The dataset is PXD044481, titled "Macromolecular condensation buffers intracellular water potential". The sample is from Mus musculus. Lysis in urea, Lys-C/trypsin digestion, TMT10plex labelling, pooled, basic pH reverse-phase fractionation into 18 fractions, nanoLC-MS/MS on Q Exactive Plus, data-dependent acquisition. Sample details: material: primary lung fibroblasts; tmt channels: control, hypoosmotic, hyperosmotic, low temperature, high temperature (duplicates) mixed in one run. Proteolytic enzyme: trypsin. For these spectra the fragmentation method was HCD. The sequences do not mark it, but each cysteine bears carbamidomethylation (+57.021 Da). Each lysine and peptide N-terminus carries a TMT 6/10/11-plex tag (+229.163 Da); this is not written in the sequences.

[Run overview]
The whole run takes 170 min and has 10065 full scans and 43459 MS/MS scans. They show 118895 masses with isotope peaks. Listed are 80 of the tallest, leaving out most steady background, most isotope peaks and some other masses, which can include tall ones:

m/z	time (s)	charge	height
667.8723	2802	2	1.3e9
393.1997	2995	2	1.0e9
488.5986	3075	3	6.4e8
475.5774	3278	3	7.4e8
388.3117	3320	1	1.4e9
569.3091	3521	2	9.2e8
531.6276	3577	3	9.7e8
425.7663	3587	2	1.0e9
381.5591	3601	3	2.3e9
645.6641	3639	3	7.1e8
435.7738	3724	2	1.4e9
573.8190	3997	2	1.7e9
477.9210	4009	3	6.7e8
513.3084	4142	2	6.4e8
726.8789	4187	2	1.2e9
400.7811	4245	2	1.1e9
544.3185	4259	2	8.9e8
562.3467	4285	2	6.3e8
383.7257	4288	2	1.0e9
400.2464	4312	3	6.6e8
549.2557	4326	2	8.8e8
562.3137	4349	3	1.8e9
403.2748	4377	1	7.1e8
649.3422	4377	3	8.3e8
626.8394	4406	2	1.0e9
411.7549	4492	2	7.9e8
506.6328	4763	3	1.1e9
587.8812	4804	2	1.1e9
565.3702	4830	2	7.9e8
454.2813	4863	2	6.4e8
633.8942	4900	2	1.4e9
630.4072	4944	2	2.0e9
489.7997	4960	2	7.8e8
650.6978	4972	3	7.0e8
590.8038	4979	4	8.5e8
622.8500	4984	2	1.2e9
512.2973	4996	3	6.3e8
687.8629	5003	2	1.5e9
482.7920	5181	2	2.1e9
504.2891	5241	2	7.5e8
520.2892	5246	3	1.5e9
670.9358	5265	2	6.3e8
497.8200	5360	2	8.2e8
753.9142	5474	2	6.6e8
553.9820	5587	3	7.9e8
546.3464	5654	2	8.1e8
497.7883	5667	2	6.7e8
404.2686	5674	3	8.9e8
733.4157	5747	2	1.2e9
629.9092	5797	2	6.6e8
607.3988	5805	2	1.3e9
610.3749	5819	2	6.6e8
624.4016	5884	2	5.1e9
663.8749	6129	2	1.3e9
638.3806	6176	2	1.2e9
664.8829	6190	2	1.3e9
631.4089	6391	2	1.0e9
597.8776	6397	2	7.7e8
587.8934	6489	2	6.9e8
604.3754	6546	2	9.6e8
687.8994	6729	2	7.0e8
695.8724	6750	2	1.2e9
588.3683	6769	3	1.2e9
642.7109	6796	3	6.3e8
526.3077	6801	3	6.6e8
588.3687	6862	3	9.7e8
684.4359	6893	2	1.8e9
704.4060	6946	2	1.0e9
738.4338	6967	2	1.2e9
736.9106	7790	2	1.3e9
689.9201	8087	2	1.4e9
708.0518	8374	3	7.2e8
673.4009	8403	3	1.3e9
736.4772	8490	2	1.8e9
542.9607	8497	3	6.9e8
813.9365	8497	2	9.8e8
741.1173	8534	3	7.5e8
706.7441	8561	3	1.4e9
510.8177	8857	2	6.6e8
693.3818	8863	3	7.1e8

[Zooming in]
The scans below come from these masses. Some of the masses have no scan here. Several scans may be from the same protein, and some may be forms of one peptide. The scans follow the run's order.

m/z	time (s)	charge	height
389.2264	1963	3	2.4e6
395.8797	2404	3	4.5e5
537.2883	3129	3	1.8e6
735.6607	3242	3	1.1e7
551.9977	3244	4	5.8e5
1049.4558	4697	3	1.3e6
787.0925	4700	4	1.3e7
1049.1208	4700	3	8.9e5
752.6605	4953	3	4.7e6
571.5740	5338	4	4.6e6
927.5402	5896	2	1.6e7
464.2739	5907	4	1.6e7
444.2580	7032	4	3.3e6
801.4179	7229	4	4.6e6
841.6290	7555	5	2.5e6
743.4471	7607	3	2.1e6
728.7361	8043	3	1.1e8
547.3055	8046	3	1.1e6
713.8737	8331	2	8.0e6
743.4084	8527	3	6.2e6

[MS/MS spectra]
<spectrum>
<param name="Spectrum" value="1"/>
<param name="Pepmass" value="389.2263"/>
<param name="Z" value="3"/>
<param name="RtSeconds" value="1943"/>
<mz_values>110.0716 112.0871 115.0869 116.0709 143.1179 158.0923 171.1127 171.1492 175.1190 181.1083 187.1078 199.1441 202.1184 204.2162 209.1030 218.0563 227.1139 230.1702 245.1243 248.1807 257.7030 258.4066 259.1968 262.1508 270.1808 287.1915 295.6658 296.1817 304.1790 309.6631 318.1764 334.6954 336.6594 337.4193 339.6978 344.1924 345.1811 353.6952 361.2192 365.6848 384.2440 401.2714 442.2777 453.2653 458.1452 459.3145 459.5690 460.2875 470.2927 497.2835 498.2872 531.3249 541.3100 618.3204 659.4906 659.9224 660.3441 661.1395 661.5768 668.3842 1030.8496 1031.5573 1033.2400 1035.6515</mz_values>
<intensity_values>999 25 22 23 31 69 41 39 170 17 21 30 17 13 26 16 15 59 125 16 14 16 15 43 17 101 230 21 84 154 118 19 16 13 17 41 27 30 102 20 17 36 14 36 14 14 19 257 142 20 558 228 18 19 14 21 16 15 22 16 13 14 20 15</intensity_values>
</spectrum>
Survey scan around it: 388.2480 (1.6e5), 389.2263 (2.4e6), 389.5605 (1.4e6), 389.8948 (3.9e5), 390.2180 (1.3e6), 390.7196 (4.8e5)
Interpreted peaks: 175.1190 -> y1+ +R, 262.1508 -> y2+ +S, 361.2192 -> y3+ +V, 460.2875 -> y4+ +V, 531.3249 -> y5+ +A, 668.3842 -> y6+ +H, 334.6954 -> y6++, 287.1915 -> b1+ +G, 384.2440 -> b2+ +P, 498.2872 -> b3+ +N, 318.1764 -> b4++ +H, 353.6952 -> b5++ +A, 158.0923 -> y1-NH3+, 245.1243 -> y2-NH3+, 344.1924 -> y3-NH3+, 442.2777 -> y4-H2O+, 618.3204 -> b4-NH3+, 309.6631 -> b4-NH3++, 345.1811 -> b5-NH3++, 259.1968 -> a1+, 470.2927 -> a3+, 143.1179 -> AV-CO internal, 171.1127 -> AV internal, 171.1492 -> VV-CO internal, 181.1083 -> HA-CO internal, 187.1078 -> VS internal, 199.1441 -> VV internal, 209.1030 -> HA internal, 270.1808 -> AVV internal, 110.0716 -> imm. H, 112.0871 -> imm. R-NH3, 230.1702 -> whole tag
Peptide: GPNHAVVSR
How sure: secure
Source protein: Serotransferrin (TF, Q29443, Bos taurus), a common contaminant

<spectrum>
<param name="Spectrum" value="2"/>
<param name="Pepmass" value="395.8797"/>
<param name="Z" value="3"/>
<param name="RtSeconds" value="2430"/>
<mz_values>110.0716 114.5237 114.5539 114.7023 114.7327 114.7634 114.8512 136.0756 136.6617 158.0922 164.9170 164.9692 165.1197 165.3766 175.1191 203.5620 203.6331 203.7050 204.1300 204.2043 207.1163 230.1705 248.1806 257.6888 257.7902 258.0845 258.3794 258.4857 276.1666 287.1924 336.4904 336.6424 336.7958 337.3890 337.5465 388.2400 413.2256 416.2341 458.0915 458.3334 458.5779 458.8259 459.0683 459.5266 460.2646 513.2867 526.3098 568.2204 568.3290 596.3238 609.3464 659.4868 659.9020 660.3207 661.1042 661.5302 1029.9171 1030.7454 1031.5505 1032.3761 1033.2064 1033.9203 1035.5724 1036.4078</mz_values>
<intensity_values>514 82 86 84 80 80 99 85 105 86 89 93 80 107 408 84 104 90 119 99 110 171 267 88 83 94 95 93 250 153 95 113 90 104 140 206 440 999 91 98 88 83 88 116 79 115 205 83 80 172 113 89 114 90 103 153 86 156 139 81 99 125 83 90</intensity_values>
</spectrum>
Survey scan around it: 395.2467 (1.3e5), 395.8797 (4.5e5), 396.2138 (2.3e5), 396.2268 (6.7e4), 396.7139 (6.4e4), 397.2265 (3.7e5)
Interpreted peaks: 175.1191 -> y1+ +R, 276.1666 -> y2+ +T, 413.2256 -> y3+ +H, 207.1163 -> y3++, 526.3098 -> y4+ +L, 287.1924 -> b1+ +G, 416.2341 -> b2+ +E, 513.2867 -> b3+ +P, 660.3207 -> b4+ +M(ox), 158.0922 -> y1-NH3+, 609.3464 -> y5-CH4SO+, 596.3238 -> b4-CH4SO+, 388.2400 -> a2+, 110.0716 -> imm. H, 230.1705 -> whole tag
Peptide: GEPM(ox)LHTR
How sure: secure
Source protein: RNA polymerase II subunit A C-terminal domain phosphatase (Ctdp1, Q7TSG2)

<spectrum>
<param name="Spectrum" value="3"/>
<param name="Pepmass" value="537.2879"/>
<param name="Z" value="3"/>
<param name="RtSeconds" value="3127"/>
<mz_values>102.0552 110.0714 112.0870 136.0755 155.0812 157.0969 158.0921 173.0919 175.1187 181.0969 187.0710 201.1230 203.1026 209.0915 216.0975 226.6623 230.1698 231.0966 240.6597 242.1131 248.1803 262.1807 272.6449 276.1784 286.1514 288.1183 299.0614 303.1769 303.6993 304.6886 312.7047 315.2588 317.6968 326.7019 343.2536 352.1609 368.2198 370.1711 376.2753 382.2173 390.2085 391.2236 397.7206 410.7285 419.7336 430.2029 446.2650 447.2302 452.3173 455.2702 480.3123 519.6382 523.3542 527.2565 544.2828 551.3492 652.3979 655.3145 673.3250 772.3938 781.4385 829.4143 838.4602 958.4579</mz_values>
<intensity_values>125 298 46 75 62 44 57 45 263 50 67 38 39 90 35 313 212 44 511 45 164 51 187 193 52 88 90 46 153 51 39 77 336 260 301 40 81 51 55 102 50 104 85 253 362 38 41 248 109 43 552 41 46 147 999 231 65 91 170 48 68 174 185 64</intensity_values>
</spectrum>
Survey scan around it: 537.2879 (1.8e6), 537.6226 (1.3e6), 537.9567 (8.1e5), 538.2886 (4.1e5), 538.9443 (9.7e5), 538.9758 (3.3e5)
Interpreted peaks: 175.1187 -> y1+ +R, 303.1769 -> y2+ +Q, 390.2085 -> y3+ +S, 447.2302 -> y4+ +G, 544.2828 -> y5+ +P, 272.6449 -> y5++, 673.3250 -> y6+ +E, 772.3938 -> y7+ +V, 829.4143 -> y8+ +G, 958.4579 -> y9+ +E, 343.2536 -> b1+ +L, 480.3123 -> b2+ +H, 240.6597 -> b2++, 551.3492 -> b3+ +A, 276.1784 -> b3++, 652.3979 -> b4+ +T, 326.7019 -> b4++, 781.4385 -> b5+ +E, 391.2236 -> b5++, 838.4602 -> b6+ +G, 419.7336 -> b6++, 158.0921 -> y1-NH3+, 286.1514 -> y2-NH3+, 430.2029 -> y4-NH3+, 527.2565 -> y5-NH3+, 655.3145 -> y6-H2O+, 317.6968 -> b4-H2O++, 382.2173 -> b5-H2O++, 410.7285 -> b6-H2O++, 315.2588 -> a1+, 452.3173 -> a2+, 523.3542 -> a3+, 155.0812 -> PG internal, 157.0969 -> GV internal, 173.0919 -> AT internal, 187.0710 -> EG internal, 203.1026 -> TE-CO internal, 216.0975 -> SQ internal, 231.0966 -> TE internal, 242.1131 -> PGS internal, 288.1183 -> TEG internal, 370.1711 -> PGSQ internal, 102.0552 -> imm. E, 110.0714 -> imm. H, 112.0870 -> imm. R-NH3, 230.1698 -> whole tag
Peptide: LHATEGVEPGSQR
How sure: secure
Source protein: Ubiquitin domain-containing protein 2 (Ubtd2, Q6PGH0)

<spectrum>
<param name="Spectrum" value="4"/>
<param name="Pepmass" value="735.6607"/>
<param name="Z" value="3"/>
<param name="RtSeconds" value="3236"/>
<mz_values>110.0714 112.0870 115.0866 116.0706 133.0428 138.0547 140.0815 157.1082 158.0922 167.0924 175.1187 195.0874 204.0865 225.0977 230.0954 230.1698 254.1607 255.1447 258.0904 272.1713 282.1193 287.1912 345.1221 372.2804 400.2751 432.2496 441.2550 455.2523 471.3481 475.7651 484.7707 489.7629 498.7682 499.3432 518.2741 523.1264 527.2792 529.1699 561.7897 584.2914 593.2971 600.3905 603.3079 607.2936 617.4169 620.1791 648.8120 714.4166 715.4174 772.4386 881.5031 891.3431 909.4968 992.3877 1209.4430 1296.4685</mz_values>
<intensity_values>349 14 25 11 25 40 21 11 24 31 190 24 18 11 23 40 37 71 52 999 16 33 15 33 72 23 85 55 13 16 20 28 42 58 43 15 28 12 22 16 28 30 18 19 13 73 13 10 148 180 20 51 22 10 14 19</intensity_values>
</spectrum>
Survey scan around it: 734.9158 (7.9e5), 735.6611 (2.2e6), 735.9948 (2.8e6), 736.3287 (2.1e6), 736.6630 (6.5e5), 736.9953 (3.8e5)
Interpreted peaks: 175.1187 -> y1+ +R, 272.1713 -> y2+ +P, 891.3431 -> y7+, 992.3877 -> y8+ +T, 1209.4430 -> y10+ +GC, 1296.4685 -> y11+ +S, 287.1912 -> b1+ +G, 400.2751 -> b2+ +I, 499.3432 -> b3+ +V, 600.3905 -> b4+ +T, 715.4174 -> b5+ +D, 772.4386 -> b6+ +G, 909.4968 -> b7+ +H, 455.2523 -> b7++, 498.7682 -> b8++ +S, 527.2792 -> b9++ +G, 607.2936 -> b10++ +C, 157.1082 -> y1-H2O+, 158.0922 -> y1-NH3+, 254.1607 -> y2-H2O+, 255.1447 -> y2-NH3+, 489.7629 -> b8-H2O++, 518.2741 -> b9-H2O++, 648.8120 -> b11-H2O++, 372.2804 -> a2+, 471.3481 -> a3+, 881.5031 -> a7+, 167.0924 -> GH-CO internal, 195.0874 -> GH internal, 225.0977 -> HS internal, 230.0954 -> PC-CO internal, 258.0904 -> PC internal, 282.1193 -> GHS internal, 345.1221 -> PCS internal, 523.1264 -> CSCD internal, 620.1791 -> PCSCD internal, 110.0714 -> imm. H, 112.0870 -> imm. R-NH3, 133.0428 -> imm. C(cam), 230.1698 -> whole tag
Peptide: GIVTDGHSGCTPCSCDPR
How sure: secure
Source protein: Agrin (Agrn, A2ASQ1)

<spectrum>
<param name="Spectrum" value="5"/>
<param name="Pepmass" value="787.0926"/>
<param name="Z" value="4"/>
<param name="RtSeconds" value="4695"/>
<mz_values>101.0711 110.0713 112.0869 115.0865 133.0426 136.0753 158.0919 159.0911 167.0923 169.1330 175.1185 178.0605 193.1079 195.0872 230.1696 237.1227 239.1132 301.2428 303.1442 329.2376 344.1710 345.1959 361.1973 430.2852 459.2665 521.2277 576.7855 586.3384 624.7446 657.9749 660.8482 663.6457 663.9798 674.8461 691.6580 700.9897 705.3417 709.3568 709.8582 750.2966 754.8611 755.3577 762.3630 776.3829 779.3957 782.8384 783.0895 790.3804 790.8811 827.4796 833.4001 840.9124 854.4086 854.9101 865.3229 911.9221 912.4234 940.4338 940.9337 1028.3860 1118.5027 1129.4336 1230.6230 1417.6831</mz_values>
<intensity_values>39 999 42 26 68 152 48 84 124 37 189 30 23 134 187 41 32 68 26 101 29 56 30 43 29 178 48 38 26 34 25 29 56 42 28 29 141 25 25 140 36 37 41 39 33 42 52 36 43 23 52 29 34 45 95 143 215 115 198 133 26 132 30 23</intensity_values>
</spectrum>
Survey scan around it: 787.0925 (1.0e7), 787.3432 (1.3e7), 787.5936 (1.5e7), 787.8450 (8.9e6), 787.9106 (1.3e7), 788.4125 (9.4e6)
Interpreted peaks: 175.1185 -> y1+ +R, 361.1973 -> y2+ +W, 521.2277 -> y3+ +C, 750.2966 -> y5+ +ND, 865.3229 -> y6+ +D, 1028.3860 -> y7+ +Y, 1129.4336 -> y8+ +T, 329.2376 -> b1+ +V, 430.2852 -> b2+ +T, 705.3417 -> b4+ +CD, 762.3630 -> b5+ +G, 833.4001 -> b6+ +A, 576.7855 -> b8++ +YR, 674.8461 -> b10++ +PV, 754.8611 -> b11++ +C, 790.3804 -> b12++ +A, 854.4086 -> b13++ +Q, 911.9221 -> b14++ +D, 940.4338 -> b15++ +G, 158.0919 -> y1-NH3+, 344.1710 -> y2-NH3+, 624.7446 -> y9-H2O++, 301.2428 -> a1+, 782.8384 -> prec-NH3++++, 167.0923 -> GH-CO internal, 195.0872 -> GH internal, 239.1132 -> HT internal, 101.0711 -> imm. Q, 110.0713 -> imm. H, 112.0869 -> imm. R-NH3, 133.0426 -> imm. C(cam), 136.0753 -> imm. Y, 159.0911 -> imm. W, 230.1696 -> whole tag, 755.3577 -> b11++ isotope, 783.0895 -> prec-NH3++++ isotope, 790.8811 -> b12++ isotope, 854.9101 -> b13++ isotope, 912.4234 -> b14++ isotope, 940.9337 -> b15++ isotope
Peptide: VTCDGAYRPVCAQDGHTYDNDCWR
How sure: secure
Source protein: Agrin (Agrn, A2ASQ1)
Probably mixed in: DLQLQCEANVR, charge 2, m/z 787.91; its peaks: 459.2665 -> y4+, 586.3384 -> b3+, 827.4796 -> b5+, 1230.6230 -> y10+

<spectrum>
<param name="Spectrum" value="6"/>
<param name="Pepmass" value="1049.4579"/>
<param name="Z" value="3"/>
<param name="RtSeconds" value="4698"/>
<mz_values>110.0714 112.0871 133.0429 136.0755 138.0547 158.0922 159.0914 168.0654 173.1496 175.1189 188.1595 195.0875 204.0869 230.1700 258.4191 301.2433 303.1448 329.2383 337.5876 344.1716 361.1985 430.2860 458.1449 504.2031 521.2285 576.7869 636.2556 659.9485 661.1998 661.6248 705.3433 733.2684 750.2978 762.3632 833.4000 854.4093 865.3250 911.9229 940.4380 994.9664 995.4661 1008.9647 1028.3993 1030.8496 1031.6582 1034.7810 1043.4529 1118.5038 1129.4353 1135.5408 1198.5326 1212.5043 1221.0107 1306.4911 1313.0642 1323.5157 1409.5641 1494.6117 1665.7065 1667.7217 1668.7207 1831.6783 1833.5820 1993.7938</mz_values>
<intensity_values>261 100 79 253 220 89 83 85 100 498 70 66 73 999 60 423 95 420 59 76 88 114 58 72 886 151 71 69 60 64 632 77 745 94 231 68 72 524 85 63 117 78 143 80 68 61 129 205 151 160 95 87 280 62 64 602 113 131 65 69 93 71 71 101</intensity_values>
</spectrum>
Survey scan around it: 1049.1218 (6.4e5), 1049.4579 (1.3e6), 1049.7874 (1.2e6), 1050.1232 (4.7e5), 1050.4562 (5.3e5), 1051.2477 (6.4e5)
Interpreted peaks: 175.1189 -> y1+ +R, 361.1985 -> y2+ +W, 521.2285 -> y3+ +C, 636.2556 -> y4+ +D, 750.2978 -> y5+ +N, 865.3250 -> y6+ +D, 1129.4353 -> y8+ +TY, 1323.5157 -> y10+ +GH, 1993.7938 -> y16+, 1221.0107 -> y20++, 329.2383 -> b1+ +V, 430.2860 -> b2+ +T, 705.3433 -> b4+ +CD, 762.3632 -> b5+ +G, 833.4000 -> b6+ +A, 576.7869 -> b8++ +YR, 854.4093 -> b13++, 911.9229 -> b14++ +D, 940.4380 -> b15++ +G, 1008.9647 -> b16++ +H, 1198.5326 -> b19++ +TYD, 1313.0642 -> b21++ +ND, 158.0922 -> y1-NH3+, 344.1716 -> y2-NH3+, 504.2031 -> y3-NH3+, 733.2684 -> y5-NH3+, 1306.4911 -> y10-NH3+, 1212.5043 -> y20-NH3++, 1135.5408 -> b8-NH3+, 301.2433 -> a1+, 1043.4529 -> prec-NH3+++, 195.0875 -> GH internal, 110.0714 -> imm. H, 112.0871 -> imm. R-NH3, 133.0429 -> imm. C(cam), 136.0755 -> imm. Y, 159.0914 -> imm. W, 230.1700 -> whole tag
Peptide: VTCDGAYRPVCAQDGHTYDNDCWR at M+1
How sure: secure
Source protein: Agrin (Agrn, A2ASQ1)

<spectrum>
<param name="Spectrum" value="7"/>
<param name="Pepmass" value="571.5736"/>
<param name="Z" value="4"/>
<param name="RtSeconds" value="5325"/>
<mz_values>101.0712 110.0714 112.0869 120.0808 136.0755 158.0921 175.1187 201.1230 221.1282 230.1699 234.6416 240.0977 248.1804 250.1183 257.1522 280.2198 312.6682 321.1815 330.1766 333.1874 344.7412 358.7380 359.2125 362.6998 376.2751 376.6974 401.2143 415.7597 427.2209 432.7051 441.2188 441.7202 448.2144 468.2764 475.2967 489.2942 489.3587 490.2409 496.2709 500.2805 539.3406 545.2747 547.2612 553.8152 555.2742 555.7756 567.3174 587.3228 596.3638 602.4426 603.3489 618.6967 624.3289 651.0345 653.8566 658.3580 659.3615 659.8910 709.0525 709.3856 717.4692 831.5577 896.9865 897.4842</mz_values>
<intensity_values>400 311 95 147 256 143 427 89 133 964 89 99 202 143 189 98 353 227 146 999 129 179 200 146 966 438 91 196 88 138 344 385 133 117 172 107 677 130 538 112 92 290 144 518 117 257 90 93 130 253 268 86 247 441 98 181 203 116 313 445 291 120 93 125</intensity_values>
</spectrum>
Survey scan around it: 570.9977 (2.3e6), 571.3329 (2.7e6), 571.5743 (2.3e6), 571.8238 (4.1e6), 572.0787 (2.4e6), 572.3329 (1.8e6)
Interpreted peaks: 175.1187 -> y1+ +R, 333.1874 -> y3+ +GT, 448.2144 -> y4+ +D, 653.8566 -> y9++, 358.7380 -> b2++ +KE, 415.7597 -> b3++ +N, 489.2942 -> b4++ +F, 553.8152 -> b5++ +E, 603.3489 -> b6++ +V, 659.8910 -> b7++ +L, 651.0345 -> b10+++ +CKD, 158.0921 -> y1-NH3+, 567.3174 -> prec-NH3++++, 112.0869 -> imm. R-NH3, 120.0808 -> imm. F, 230.1699 -> whole tag
Peptide: KENFEVLCKDGTR
How sure: secure
Source protein: Serotransferrin (TF, Q29443, Bos taurus), a common contaminant

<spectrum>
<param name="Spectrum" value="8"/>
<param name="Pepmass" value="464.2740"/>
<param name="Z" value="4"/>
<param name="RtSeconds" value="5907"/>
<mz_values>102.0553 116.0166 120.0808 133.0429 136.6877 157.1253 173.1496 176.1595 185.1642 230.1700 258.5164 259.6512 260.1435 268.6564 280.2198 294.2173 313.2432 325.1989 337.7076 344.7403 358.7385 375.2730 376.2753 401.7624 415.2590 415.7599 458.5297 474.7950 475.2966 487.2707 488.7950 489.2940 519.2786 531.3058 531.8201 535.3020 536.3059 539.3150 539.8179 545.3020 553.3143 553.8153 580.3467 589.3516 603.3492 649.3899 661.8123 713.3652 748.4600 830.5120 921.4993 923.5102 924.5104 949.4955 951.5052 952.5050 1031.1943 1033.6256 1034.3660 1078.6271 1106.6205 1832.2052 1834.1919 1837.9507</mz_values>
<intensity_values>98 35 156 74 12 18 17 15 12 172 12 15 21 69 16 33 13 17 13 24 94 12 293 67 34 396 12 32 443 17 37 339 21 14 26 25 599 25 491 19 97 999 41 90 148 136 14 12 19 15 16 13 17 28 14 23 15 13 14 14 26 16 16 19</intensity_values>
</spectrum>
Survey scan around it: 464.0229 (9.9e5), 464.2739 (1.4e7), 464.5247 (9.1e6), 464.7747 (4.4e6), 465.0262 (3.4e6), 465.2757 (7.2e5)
Against scan 7, the neutral mass is about 429.20 Da lighter. The peaks in common include scan 7's b2++, b3++, b4++, b5++ and b6++.
Interpreted peaks: 376.2753 -> y1+ +K, 536.3059 -> y2+ +C, 268.6564 -> y2++, 649.3899 -> y3+ +L, 325.1989 -> y3++, 748.4600 -> y4+ +V, 294.2173 -> b1++ +K, 358.7385 -> b2++ +E, 830.5120 -> b3+ +N, 415.7599 -> b3++, 489.2940 -> b4++ +F, 1106.6205 -> b5+ +E, 553.8153 -> b5++, 603.3492 -> b6++ +V, 519.2786 -> y2-NH3+, 260.1435 -> y2-NH3++, 545.3020 -> b5-NH3++, 1078.6271 -> a5+, 102.0553 -> imm. E, 120.0808 -> imm. F, 133.0429 -> imm. C(cam), 230.1700 -> whole tag
Peptide: KENFEVLCK
How sure: secure
Source protein: Serotransferrin (TF, Q29443, Bos taurus), a common contaminant

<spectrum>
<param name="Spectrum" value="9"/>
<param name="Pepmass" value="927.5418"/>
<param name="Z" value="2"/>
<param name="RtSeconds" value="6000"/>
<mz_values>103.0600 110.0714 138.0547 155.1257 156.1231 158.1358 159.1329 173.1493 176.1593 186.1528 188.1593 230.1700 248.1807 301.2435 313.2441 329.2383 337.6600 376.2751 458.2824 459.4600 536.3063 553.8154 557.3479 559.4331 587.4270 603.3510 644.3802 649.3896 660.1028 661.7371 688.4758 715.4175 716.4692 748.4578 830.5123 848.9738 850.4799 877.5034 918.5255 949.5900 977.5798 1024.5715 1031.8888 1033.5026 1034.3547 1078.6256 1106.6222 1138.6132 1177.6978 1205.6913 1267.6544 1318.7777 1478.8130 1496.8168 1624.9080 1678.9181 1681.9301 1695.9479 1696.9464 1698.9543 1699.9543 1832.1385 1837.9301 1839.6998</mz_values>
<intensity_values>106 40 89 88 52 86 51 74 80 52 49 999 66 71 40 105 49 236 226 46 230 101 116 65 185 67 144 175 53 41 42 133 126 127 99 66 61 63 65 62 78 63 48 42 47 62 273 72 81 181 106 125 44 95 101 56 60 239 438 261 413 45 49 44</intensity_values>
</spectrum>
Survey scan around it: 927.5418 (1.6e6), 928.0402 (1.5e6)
Same neutral mass as scan 8, in a different charge state, but 2 min later. Recurring here: scan 8's b3+, b5+, b5++, b6++, y1+, y2+, y3+ and y4+.
Interpreted peaks: 376.2751 -> y1+ +K, 536.3063 -> y2+ +C, 649.3896 -> y3+ +L, 748.4578 -> y4+ +V, 877.5034 -> y5+ +E, 1024.5715 -> y6+ +F, 1138.6132 -> y7+ +N, 1267.6544 -> y8+ +E, 587.4270 -> b1+ +K, 716.4692 -> b2+ +E, 830.5123 -> b3+ +N, 977.5798 -> b4+ +F, 1106.6222 -> b5+ +E, 553.8154 -> b5++, 1205.6913 -> b6+ +V, 603.3510 -> b6++, 1318.7777 -> b7+ +L, 1478.8130 -> b8+ +C, 559.4331 -> a1+, 688.4758 -> a2+, 949.5900 -> a4+, 1078.6256 -> a5+, 1177.6978 -> a6+, 230.1700 -> whole tag
Peptide: KENFEVLCK
How sure: secure
Source protein: Serotransferrin (TF, Q29443, Bos taurus), a common contaminant

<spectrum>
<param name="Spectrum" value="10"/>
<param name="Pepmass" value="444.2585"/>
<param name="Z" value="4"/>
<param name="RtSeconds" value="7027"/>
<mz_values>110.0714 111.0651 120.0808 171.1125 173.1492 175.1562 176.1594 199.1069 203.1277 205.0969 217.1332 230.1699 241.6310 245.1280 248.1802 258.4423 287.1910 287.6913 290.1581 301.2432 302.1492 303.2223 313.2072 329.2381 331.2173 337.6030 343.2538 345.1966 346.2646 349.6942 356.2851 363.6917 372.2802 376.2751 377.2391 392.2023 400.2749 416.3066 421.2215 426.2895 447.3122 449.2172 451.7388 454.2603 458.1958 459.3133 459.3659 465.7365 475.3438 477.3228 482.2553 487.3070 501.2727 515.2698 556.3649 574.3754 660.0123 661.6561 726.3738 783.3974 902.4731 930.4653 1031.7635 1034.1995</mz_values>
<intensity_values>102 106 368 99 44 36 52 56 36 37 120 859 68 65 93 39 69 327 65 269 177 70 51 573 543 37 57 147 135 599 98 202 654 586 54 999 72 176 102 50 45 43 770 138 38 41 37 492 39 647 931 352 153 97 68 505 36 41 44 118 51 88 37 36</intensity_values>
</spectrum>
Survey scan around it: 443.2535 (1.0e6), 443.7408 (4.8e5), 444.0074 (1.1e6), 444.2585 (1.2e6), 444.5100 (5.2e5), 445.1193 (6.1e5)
Interpreted peaks: 376.2751 -> y1+ +K, 477.3228 -> y2+ +T, 574.3754 -> y3+ +P, 287.6913 -> y3++, 345.1966 -> b1+ +D, 482.2553 -> b2+ +H, 241.6310 -> b2++, 290.1581 -> b3++ +P, 726.3738 -> b4+ +F, 363.6917 -> b4++, 783.3974 -> b5+ +G, 392.2023 -> b5++, 930.4653 -> b6+ +F, 465.7365 -> b6++, 515.2698 -> b7++ +V, 459.3133 -> y2-H2O+, 556.3649 -> y3-H2O+, 454.2603 -> a2+, 902.4731 -> a6+, 171.1125 -> VA internal, 199.1069 -> PT internal, 205.0969 -> FG internal, 217.1332 -> PF-CO internal, 245.1280 -> PF internal, 302.1492 -> PFG internal, 449.2172 -> PFGF internal, 110.0714 -> imm. H, 120.0808 -> imm. F, 230.1699 -> whole tag
Peptide: DHPFGFVAVPTK at M+1
How sure: secure
Source protein: SUMO-conjugating enzyme UBC9 (Ube2i, P63280)

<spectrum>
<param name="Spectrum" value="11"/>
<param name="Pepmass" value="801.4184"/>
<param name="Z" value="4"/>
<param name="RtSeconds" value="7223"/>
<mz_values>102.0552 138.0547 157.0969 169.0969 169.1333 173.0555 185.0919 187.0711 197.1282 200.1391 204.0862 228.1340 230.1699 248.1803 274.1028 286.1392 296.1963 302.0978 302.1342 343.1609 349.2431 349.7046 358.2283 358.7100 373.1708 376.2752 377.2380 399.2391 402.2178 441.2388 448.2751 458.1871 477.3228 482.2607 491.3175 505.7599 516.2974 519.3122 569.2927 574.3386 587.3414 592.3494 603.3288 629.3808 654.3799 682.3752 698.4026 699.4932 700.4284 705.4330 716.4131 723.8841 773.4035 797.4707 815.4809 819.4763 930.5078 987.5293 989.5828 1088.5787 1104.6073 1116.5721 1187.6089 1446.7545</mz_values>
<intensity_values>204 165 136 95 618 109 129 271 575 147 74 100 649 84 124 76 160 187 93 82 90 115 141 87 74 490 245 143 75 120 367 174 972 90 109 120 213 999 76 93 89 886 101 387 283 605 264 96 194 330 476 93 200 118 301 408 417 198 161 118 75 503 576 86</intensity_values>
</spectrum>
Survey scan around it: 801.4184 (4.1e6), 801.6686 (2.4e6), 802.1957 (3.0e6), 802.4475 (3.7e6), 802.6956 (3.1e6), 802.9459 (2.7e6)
Interpreted peaks: 376.2752 -> y1+ +K, 477.3228 -> y2+ +T, 592.3494 -> y3+ +D, 705.4330 -> y4+ +L, 819.4763 -> y5+ +N, 989.5828 -> y7+ +GL, 1104.6073 -> y8+ +D, 603.3288 -> y9++ +T, 1446.7545 -> y12+ +PSG, 723.8841 -> y12++, 358.2283 -> b1+ +Q, 516.2974 -> b3+ +GT, 629.3808 -> b4+ +L, 716.4131 -> b5+ +S, 815.4809 -> b6+ +V, 930.5078 -> b7+ +D, 987.5293 -> b8+ +G, 1116.5721 -> b9+ +E, 1187.6089 -> b10+ +A, 574.3386 -> y3-H2O+, 698.4026 -> b5-H2O+, 797.4707 -> b6-H2O+, 1088.5787 -> a9+, 157.0969 -> VG internal, 169.0969 -> AP internal, 169.1333 -> PV-CO internal, 173.0555 -> DG internal, 185.0919 -> SP internal, 187.0711 -> GE internal, 197.1282 -> PV internal, 200.1391 -> LN-CO internal, 228.1340 -> LN internal, 274.1028 -> GES internal, 286.1392 -> VGE internal, 296.1963 -> PVV internal, 302.0978 -> DGE internal, 302.1342 -> SVD internal, 343.1609 -> NLD internal, 373.1708 -> VGES internal, 458.1871 -> PSGTD internal, 482.2607 -> PVVGE internal, 569.2927 -> PVVGES internal, 102.0552 -> imm. E, 230.1699 -> whole tag
Peptide: QGTLSVDGEAPVVGESPSGTDGLNLDTK at M+1
How sure: secure
Source protein: Agrin (Agrn, A2ASQ1)

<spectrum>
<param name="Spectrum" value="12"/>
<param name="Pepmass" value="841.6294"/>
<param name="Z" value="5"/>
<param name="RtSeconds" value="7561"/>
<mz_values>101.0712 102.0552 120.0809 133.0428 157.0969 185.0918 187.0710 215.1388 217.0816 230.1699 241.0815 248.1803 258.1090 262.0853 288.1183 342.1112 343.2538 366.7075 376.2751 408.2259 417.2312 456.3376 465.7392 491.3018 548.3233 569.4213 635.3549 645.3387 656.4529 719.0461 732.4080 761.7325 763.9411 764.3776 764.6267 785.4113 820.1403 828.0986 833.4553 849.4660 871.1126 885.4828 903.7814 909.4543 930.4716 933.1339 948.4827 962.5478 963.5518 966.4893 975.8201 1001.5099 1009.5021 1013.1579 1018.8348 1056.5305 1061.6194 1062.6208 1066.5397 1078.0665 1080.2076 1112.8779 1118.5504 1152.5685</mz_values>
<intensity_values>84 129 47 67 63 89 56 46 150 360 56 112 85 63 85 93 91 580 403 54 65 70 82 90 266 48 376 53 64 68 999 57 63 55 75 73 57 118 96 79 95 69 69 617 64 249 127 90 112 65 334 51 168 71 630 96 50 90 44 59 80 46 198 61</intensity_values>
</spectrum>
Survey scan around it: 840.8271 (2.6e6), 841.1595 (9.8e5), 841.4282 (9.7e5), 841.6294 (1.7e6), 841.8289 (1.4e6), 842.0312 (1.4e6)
Interpreted peaks: no ion series assigned
Peptide: none found

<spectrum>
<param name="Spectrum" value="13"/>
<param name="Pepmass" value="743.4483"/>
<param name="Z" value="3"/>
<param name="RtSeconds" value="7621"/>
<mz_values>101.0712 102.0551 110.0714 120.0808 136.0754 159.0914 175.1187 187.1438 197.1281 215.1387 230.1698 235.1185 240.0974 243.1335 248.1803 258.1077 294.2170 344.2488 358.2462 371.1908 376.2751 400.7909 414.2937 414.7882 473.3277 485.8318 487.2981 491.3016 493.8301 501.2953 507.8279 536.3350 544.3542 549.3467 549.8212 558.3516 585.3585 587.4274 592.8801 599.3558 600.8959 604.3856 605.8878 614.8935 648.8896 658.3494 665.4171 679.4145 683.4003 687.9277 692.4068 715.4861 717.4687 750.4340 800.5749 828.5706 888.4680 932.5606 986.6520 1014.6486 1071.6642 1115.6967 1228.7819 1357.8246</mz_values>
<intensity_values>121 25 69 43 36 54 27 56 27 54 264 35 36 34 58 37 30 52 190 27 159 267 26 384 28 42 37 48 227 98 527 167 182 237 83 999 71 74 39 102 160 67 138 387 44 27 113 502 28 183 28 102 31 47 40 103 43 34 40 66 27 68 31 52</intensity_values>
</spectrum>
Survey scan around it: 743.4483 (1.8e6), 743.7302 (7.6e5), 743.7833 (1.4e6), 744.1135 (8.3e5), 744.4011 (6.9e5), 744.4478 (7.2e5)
Interpreted peaks: 376.2751 -> y1+ +K, 491.3016 -> y2+ +D, 604.3856 -> y3+ +I, 717.4687 -> y4+ +I, 932.5606 -> y6+ +SQ, 501.2953 -> b5++, 549.8212 -> b6++ +P, 599.3558 -> b7++ +V, 648.8896 -> b8++ +V, 692.4068 -> b9++ +S, 683.4003 -> b9-H2O++, 101.0712 -> imm. Q, 102.0551 -> imm. E, 230.1698 -> whole tag
Peptide: MKGPEPVVSQIIDK
How sure: probable
Source protein: Glypican-3 (Gpc3, Q8CFZ4)

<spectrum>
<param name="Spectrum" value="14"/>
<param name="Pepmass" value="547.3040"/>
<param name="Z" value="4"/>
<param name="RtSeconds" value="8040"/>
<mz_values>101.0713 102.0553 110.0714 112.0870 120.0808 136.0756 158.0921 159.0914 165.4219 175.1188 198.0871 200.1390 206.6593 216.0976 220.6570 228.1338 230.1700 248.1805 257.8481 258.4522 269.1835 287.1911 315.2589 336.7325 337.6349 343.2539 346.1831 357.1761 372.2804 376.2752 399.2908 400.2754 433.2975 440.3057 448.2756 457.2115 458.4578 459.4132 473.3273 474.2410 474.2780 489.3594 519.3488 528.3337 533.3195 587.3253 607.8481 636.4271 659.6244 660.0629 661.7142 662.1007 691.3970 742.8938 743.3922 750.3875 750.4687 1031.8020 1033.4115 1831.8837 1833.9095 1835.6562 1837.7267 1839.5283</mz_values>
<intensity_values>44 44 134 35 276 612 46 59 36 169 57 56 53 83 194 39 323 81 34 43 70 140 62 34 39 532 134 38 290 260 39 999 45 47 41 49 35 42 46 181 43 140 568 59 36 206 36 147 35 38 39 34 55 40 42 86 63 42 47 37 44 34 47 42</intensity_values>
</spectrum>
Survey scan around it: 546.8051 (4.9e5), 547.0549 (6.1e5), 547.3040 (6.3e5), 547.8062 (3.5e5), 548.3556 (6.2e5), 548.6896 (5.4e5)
Interpreted peaks: 175.1188 -> y1+ +R, 346.1831 -> y3+ +GN, 474.2410 -> y4+ +Q, 587.3253 -> y5+ +L, 750.3875 -> y6+ +Y, 343.2539 -> b1+ +I, 440.3057 -> b2+ +P, 636.4271 -> b4+ +PV, 750.4687 -> b5+ +N, 158.0921 -> y1-NH3+, 457.2115 -> y4-NH3+, 519.3488 -> b3-H2O+, 315.2589 -> a1+, 357.1761 -> NLE internal, 101.0713 -> imm. Q, 102.0553 -> imm. E, 112.0870 -> imm. R-NH3, 136.0756 -> imm. Y, 230.1700 -> whole tag
Peptide: IPPVNTNLENLYLQGNR at M+2
How sure: favoured
Other candidates: IPPVNTN(deam)LENLYLQGNR at M+1 - outside chance; IPPVNTNLEN(deam)LYLQGNR at M+1 - outside chance
Source protein: Fibromodulin (Fmod, P50608)

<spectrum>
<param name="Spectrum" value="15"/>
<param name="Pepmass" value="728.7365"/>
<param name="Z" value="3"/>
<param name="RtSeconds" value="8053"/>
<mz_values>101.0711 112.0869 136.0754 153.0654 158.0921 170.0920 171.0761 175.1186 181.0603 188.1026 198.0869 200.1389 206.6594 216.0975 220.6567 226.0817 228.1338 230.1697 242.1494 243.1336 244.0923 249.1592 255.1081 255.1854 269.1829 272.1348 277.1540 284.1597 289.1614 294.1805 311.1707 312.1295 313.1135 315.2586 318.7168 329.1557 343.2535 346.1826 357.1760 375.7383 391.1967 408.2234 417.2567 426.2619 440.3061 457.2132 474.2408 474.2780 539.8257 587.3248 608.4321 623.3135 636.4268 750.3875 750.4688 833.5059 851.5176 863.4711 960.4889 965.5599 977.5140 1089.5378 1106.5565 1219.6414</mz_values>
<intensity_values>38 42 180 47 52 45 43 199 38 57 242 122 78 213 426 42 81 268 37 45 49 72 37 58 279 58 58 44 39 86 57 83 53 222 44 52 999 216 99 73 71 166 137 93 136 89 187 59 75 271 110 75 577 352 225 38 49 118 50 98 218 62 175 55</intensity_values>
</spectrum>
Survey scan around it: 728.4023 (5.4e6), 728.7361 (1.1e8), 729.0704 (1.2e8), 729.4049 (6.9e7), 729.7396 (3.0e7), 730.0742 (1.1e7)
Interpreted peaks: 175.1186 -> y1+ +R, 289.1614 -> y2+ +N, 346.1826 -> y3+ +G, 474.2408 -> y4+ +Q, 587.3248 -> y5+ +L, 750.3875 -> y6+ +Y, 863.4711 -> y7+ +L, 977.5140 -> y8+ +N, 1106.5565 -> y9+ +E, 1219.6414 -> y10+ +L, 343.2535 -> b1+ +I, 440.3061 -> b2+ +P, 636.4268 -> b4+ +PV, 750.4688 -> b5+ +N, 851.5176 -> b6+ +T, 965.5599 -> b7+ +N, 158.0921 -> y1-NH3+, 272.1348 -> y2-NH3+, 329.1557 -> y3-NH3+, 457.2132 -> y4-NH3+, 960.4889 -> y8-NH3+, 1089.5378 -> y9-NH3+, 833.5059 -> b6-H2O+, 315.2586 -> a1+, 608.4321 -> a4+, 188.1026 -> NT-CO internal, 198.0869 -> NT-H2O internal, 200.1389 -> NL-CO internal, 216.0975 -> NT internal, 226.0817 -> EN-H2O internal, 228.1338 -> NL internal, 242.1494 -> LQ internal, 243.1336 -> LE internal, 244.0923 -> EN internal, 249.1592 -> LY-CO internal, 277.1540 -> LY internal, 294.1805 -> PPV internal, 311.1707 -> PVN internal, 357.1760 -> NLE internal, 391.1967 -> NLY internal, 408.2234 -> PPVN internal, 623.3135 -> PPVNTN internal, 101.0711 -> imm. Q, 112.0869 -> imm. R-NH3, 136.0754 -> imm. Y, 230.1697 -> whole tag
Peptide: IPPVNTNLENLYLQGNR
How sure: secure
Source protein: Fibromodulin (Fmod, P50608)

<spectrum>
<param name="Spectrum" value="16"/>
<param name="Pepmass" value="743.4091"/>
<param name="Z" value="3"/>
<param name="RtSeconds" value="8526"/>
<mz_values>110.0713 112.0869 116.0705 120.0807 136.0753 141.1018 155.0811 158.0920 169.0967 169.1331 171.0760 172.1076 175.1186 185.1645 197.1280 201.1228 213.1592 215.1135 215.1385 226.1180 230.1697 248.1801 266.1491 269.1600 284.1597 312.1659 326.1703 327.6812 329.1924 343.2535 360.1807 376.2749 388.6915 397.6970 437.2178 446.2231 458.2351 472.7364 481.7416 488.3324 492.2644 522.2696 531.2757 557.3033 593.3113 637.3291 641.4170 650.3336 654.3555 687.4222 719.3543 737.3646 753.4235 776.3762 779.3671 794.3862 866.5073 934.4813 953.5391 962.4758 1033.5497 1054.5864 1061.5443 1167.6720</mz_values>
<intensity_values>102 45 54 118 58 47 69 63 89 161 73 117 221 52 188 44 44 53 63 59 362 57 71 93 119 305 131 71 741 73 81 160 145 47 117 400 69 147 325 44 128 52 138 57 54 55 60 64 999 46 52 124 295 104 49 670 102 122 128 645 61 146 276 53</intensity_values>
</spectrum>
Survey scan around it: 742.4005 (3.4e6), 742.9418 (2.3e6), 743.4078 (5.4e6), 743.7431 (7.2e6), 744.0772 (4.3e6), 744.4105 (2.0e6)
Interpreted peaks: 175.1186 -> y1+ +R, 329.1924 -> y3+ +PG, 458.2351 -> y4+ +E, 557.3033 -> y5+ +V, 654.3555 -> y6+ +P, 327.6812 -> y6++, 753.4235 -> y7+ +V, 866.5073 -> y8+ +L, 953.5391 -> y9+ +S, 1054.5864 -> y10+ +T, 1167.6720 -> y11+ +L, 492.2644 -> b2+ +FD, 593.3113 -> b3+ +T, 650.3336 -> b4+ +G, 737.3646 -> b5+ +S, 794.3862 -> b6+ +G, 962.4758 -> b8+ +PA, 1061.5443 -> b9+ +V, 158.0920 -> y1-NH3+, 215.1135 -> y2-NH3+, 312.1659 -> y3-NH3+, 637.3291 -> y6-NH3+, 719.3543 -> b5-H2O+, 776.3762 -> b6-H2O+, 934.4813 -> a8+, 1033.5497 -> a9+, 141.1018 -> PA-CO internal, 155.0811 -> GP internal, 169.0967 -> PA internal, 169.1331 -> VP-CO internal, 185.1645 -> VL-CO internal, 197.1280 -> VP internal, 201.1228 -> SL internal, 213.1592 -> VL internal, 215.1385 -> LT internal, 226.1180 -> GPA internal, 326.1703 -> PVE internal, 112.0869 -> imm. R-NH3, 120.0807 -> imm. F, 230.1697 -> whole tag
Peptide: FDTGSGPAVLTSLVPVEPGR
How sure: secure
Source protein: Agrin (Agrn, A2ASQ1)

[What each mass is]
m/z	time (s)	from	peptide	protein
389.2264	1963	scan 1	GPNHAVVSR	TF of Bos taurus, a contaminant
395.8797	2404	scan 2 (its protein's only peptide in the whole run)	GEPM(ox)LHTR	Ctdp1 (rests on one peptide)
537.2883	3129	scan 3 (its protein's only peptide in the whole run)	LHATEGVEPGSQR	Ubtd2 (rests on one peptide)
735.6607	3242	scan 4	GIVTDGHSGCTPCSCDPR	Agrn
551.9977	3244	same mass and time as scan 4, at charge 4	GIVTDGHSGCTPCSCDPR	Agrn
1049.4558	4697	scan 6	VTCDGAYRPVCAQDGHTYDNDCWR at M+1	Agrn
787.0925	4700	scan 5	VTCDGAYRPVCAQDGHTYDNDCWR	Agrn
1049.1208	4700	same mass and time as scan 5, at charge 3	VTCDGAYRPVCAQDGHTYDNDCWR	Agrn
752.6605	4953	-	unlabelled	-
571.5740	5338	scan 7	KENFEVLCKDGTR	TF of Bos taurus, a contaminant
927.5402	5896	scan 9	KENFEVLCK	TF of Bos taurus, a contaminant
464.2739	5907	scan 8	KENFEVLCK	TF of Bos taurus, a contaminant
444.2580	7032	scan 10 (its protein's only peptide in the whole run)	DHPFGFVAVPTK at M+1	Ube2i (rests on one peptide)
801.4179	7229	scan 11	QGTLSVDGEAPVVGESPSGTDGLNLDTK at M+1	Agrn
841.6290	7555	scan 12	unlabelled	-
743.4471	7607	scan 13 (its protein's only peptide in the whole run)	MKGPEPVVSQIIDK	Gpc3 (rests on one peptide)
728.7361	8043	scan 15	IPPVNTNLENLYLQGNR	Fmod
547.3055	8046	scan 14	IPPVNTNLENLYLQGNR at M+2 (uncertain)	Fmod
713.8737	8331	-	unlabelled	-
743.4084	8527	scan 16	FDTGSGPAVLTSLVPVEPGR	Agrn

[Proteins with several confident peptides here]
- Scans 1, 7, 8 and 9: 3 peptides of Serotransferrin (TF, Q29443, Bos taurus), a common contaminant. These scans cover residues 582-594 and 608-616 of its 704 residues.
- Scans 4, 5, 6, 11 and 16: 4 peptides of Agrin (Agrn, A2ASQ1). These scans cover residues 314-337, 730-747, 1316-1335 and 1347-1374 of its 1950 residues.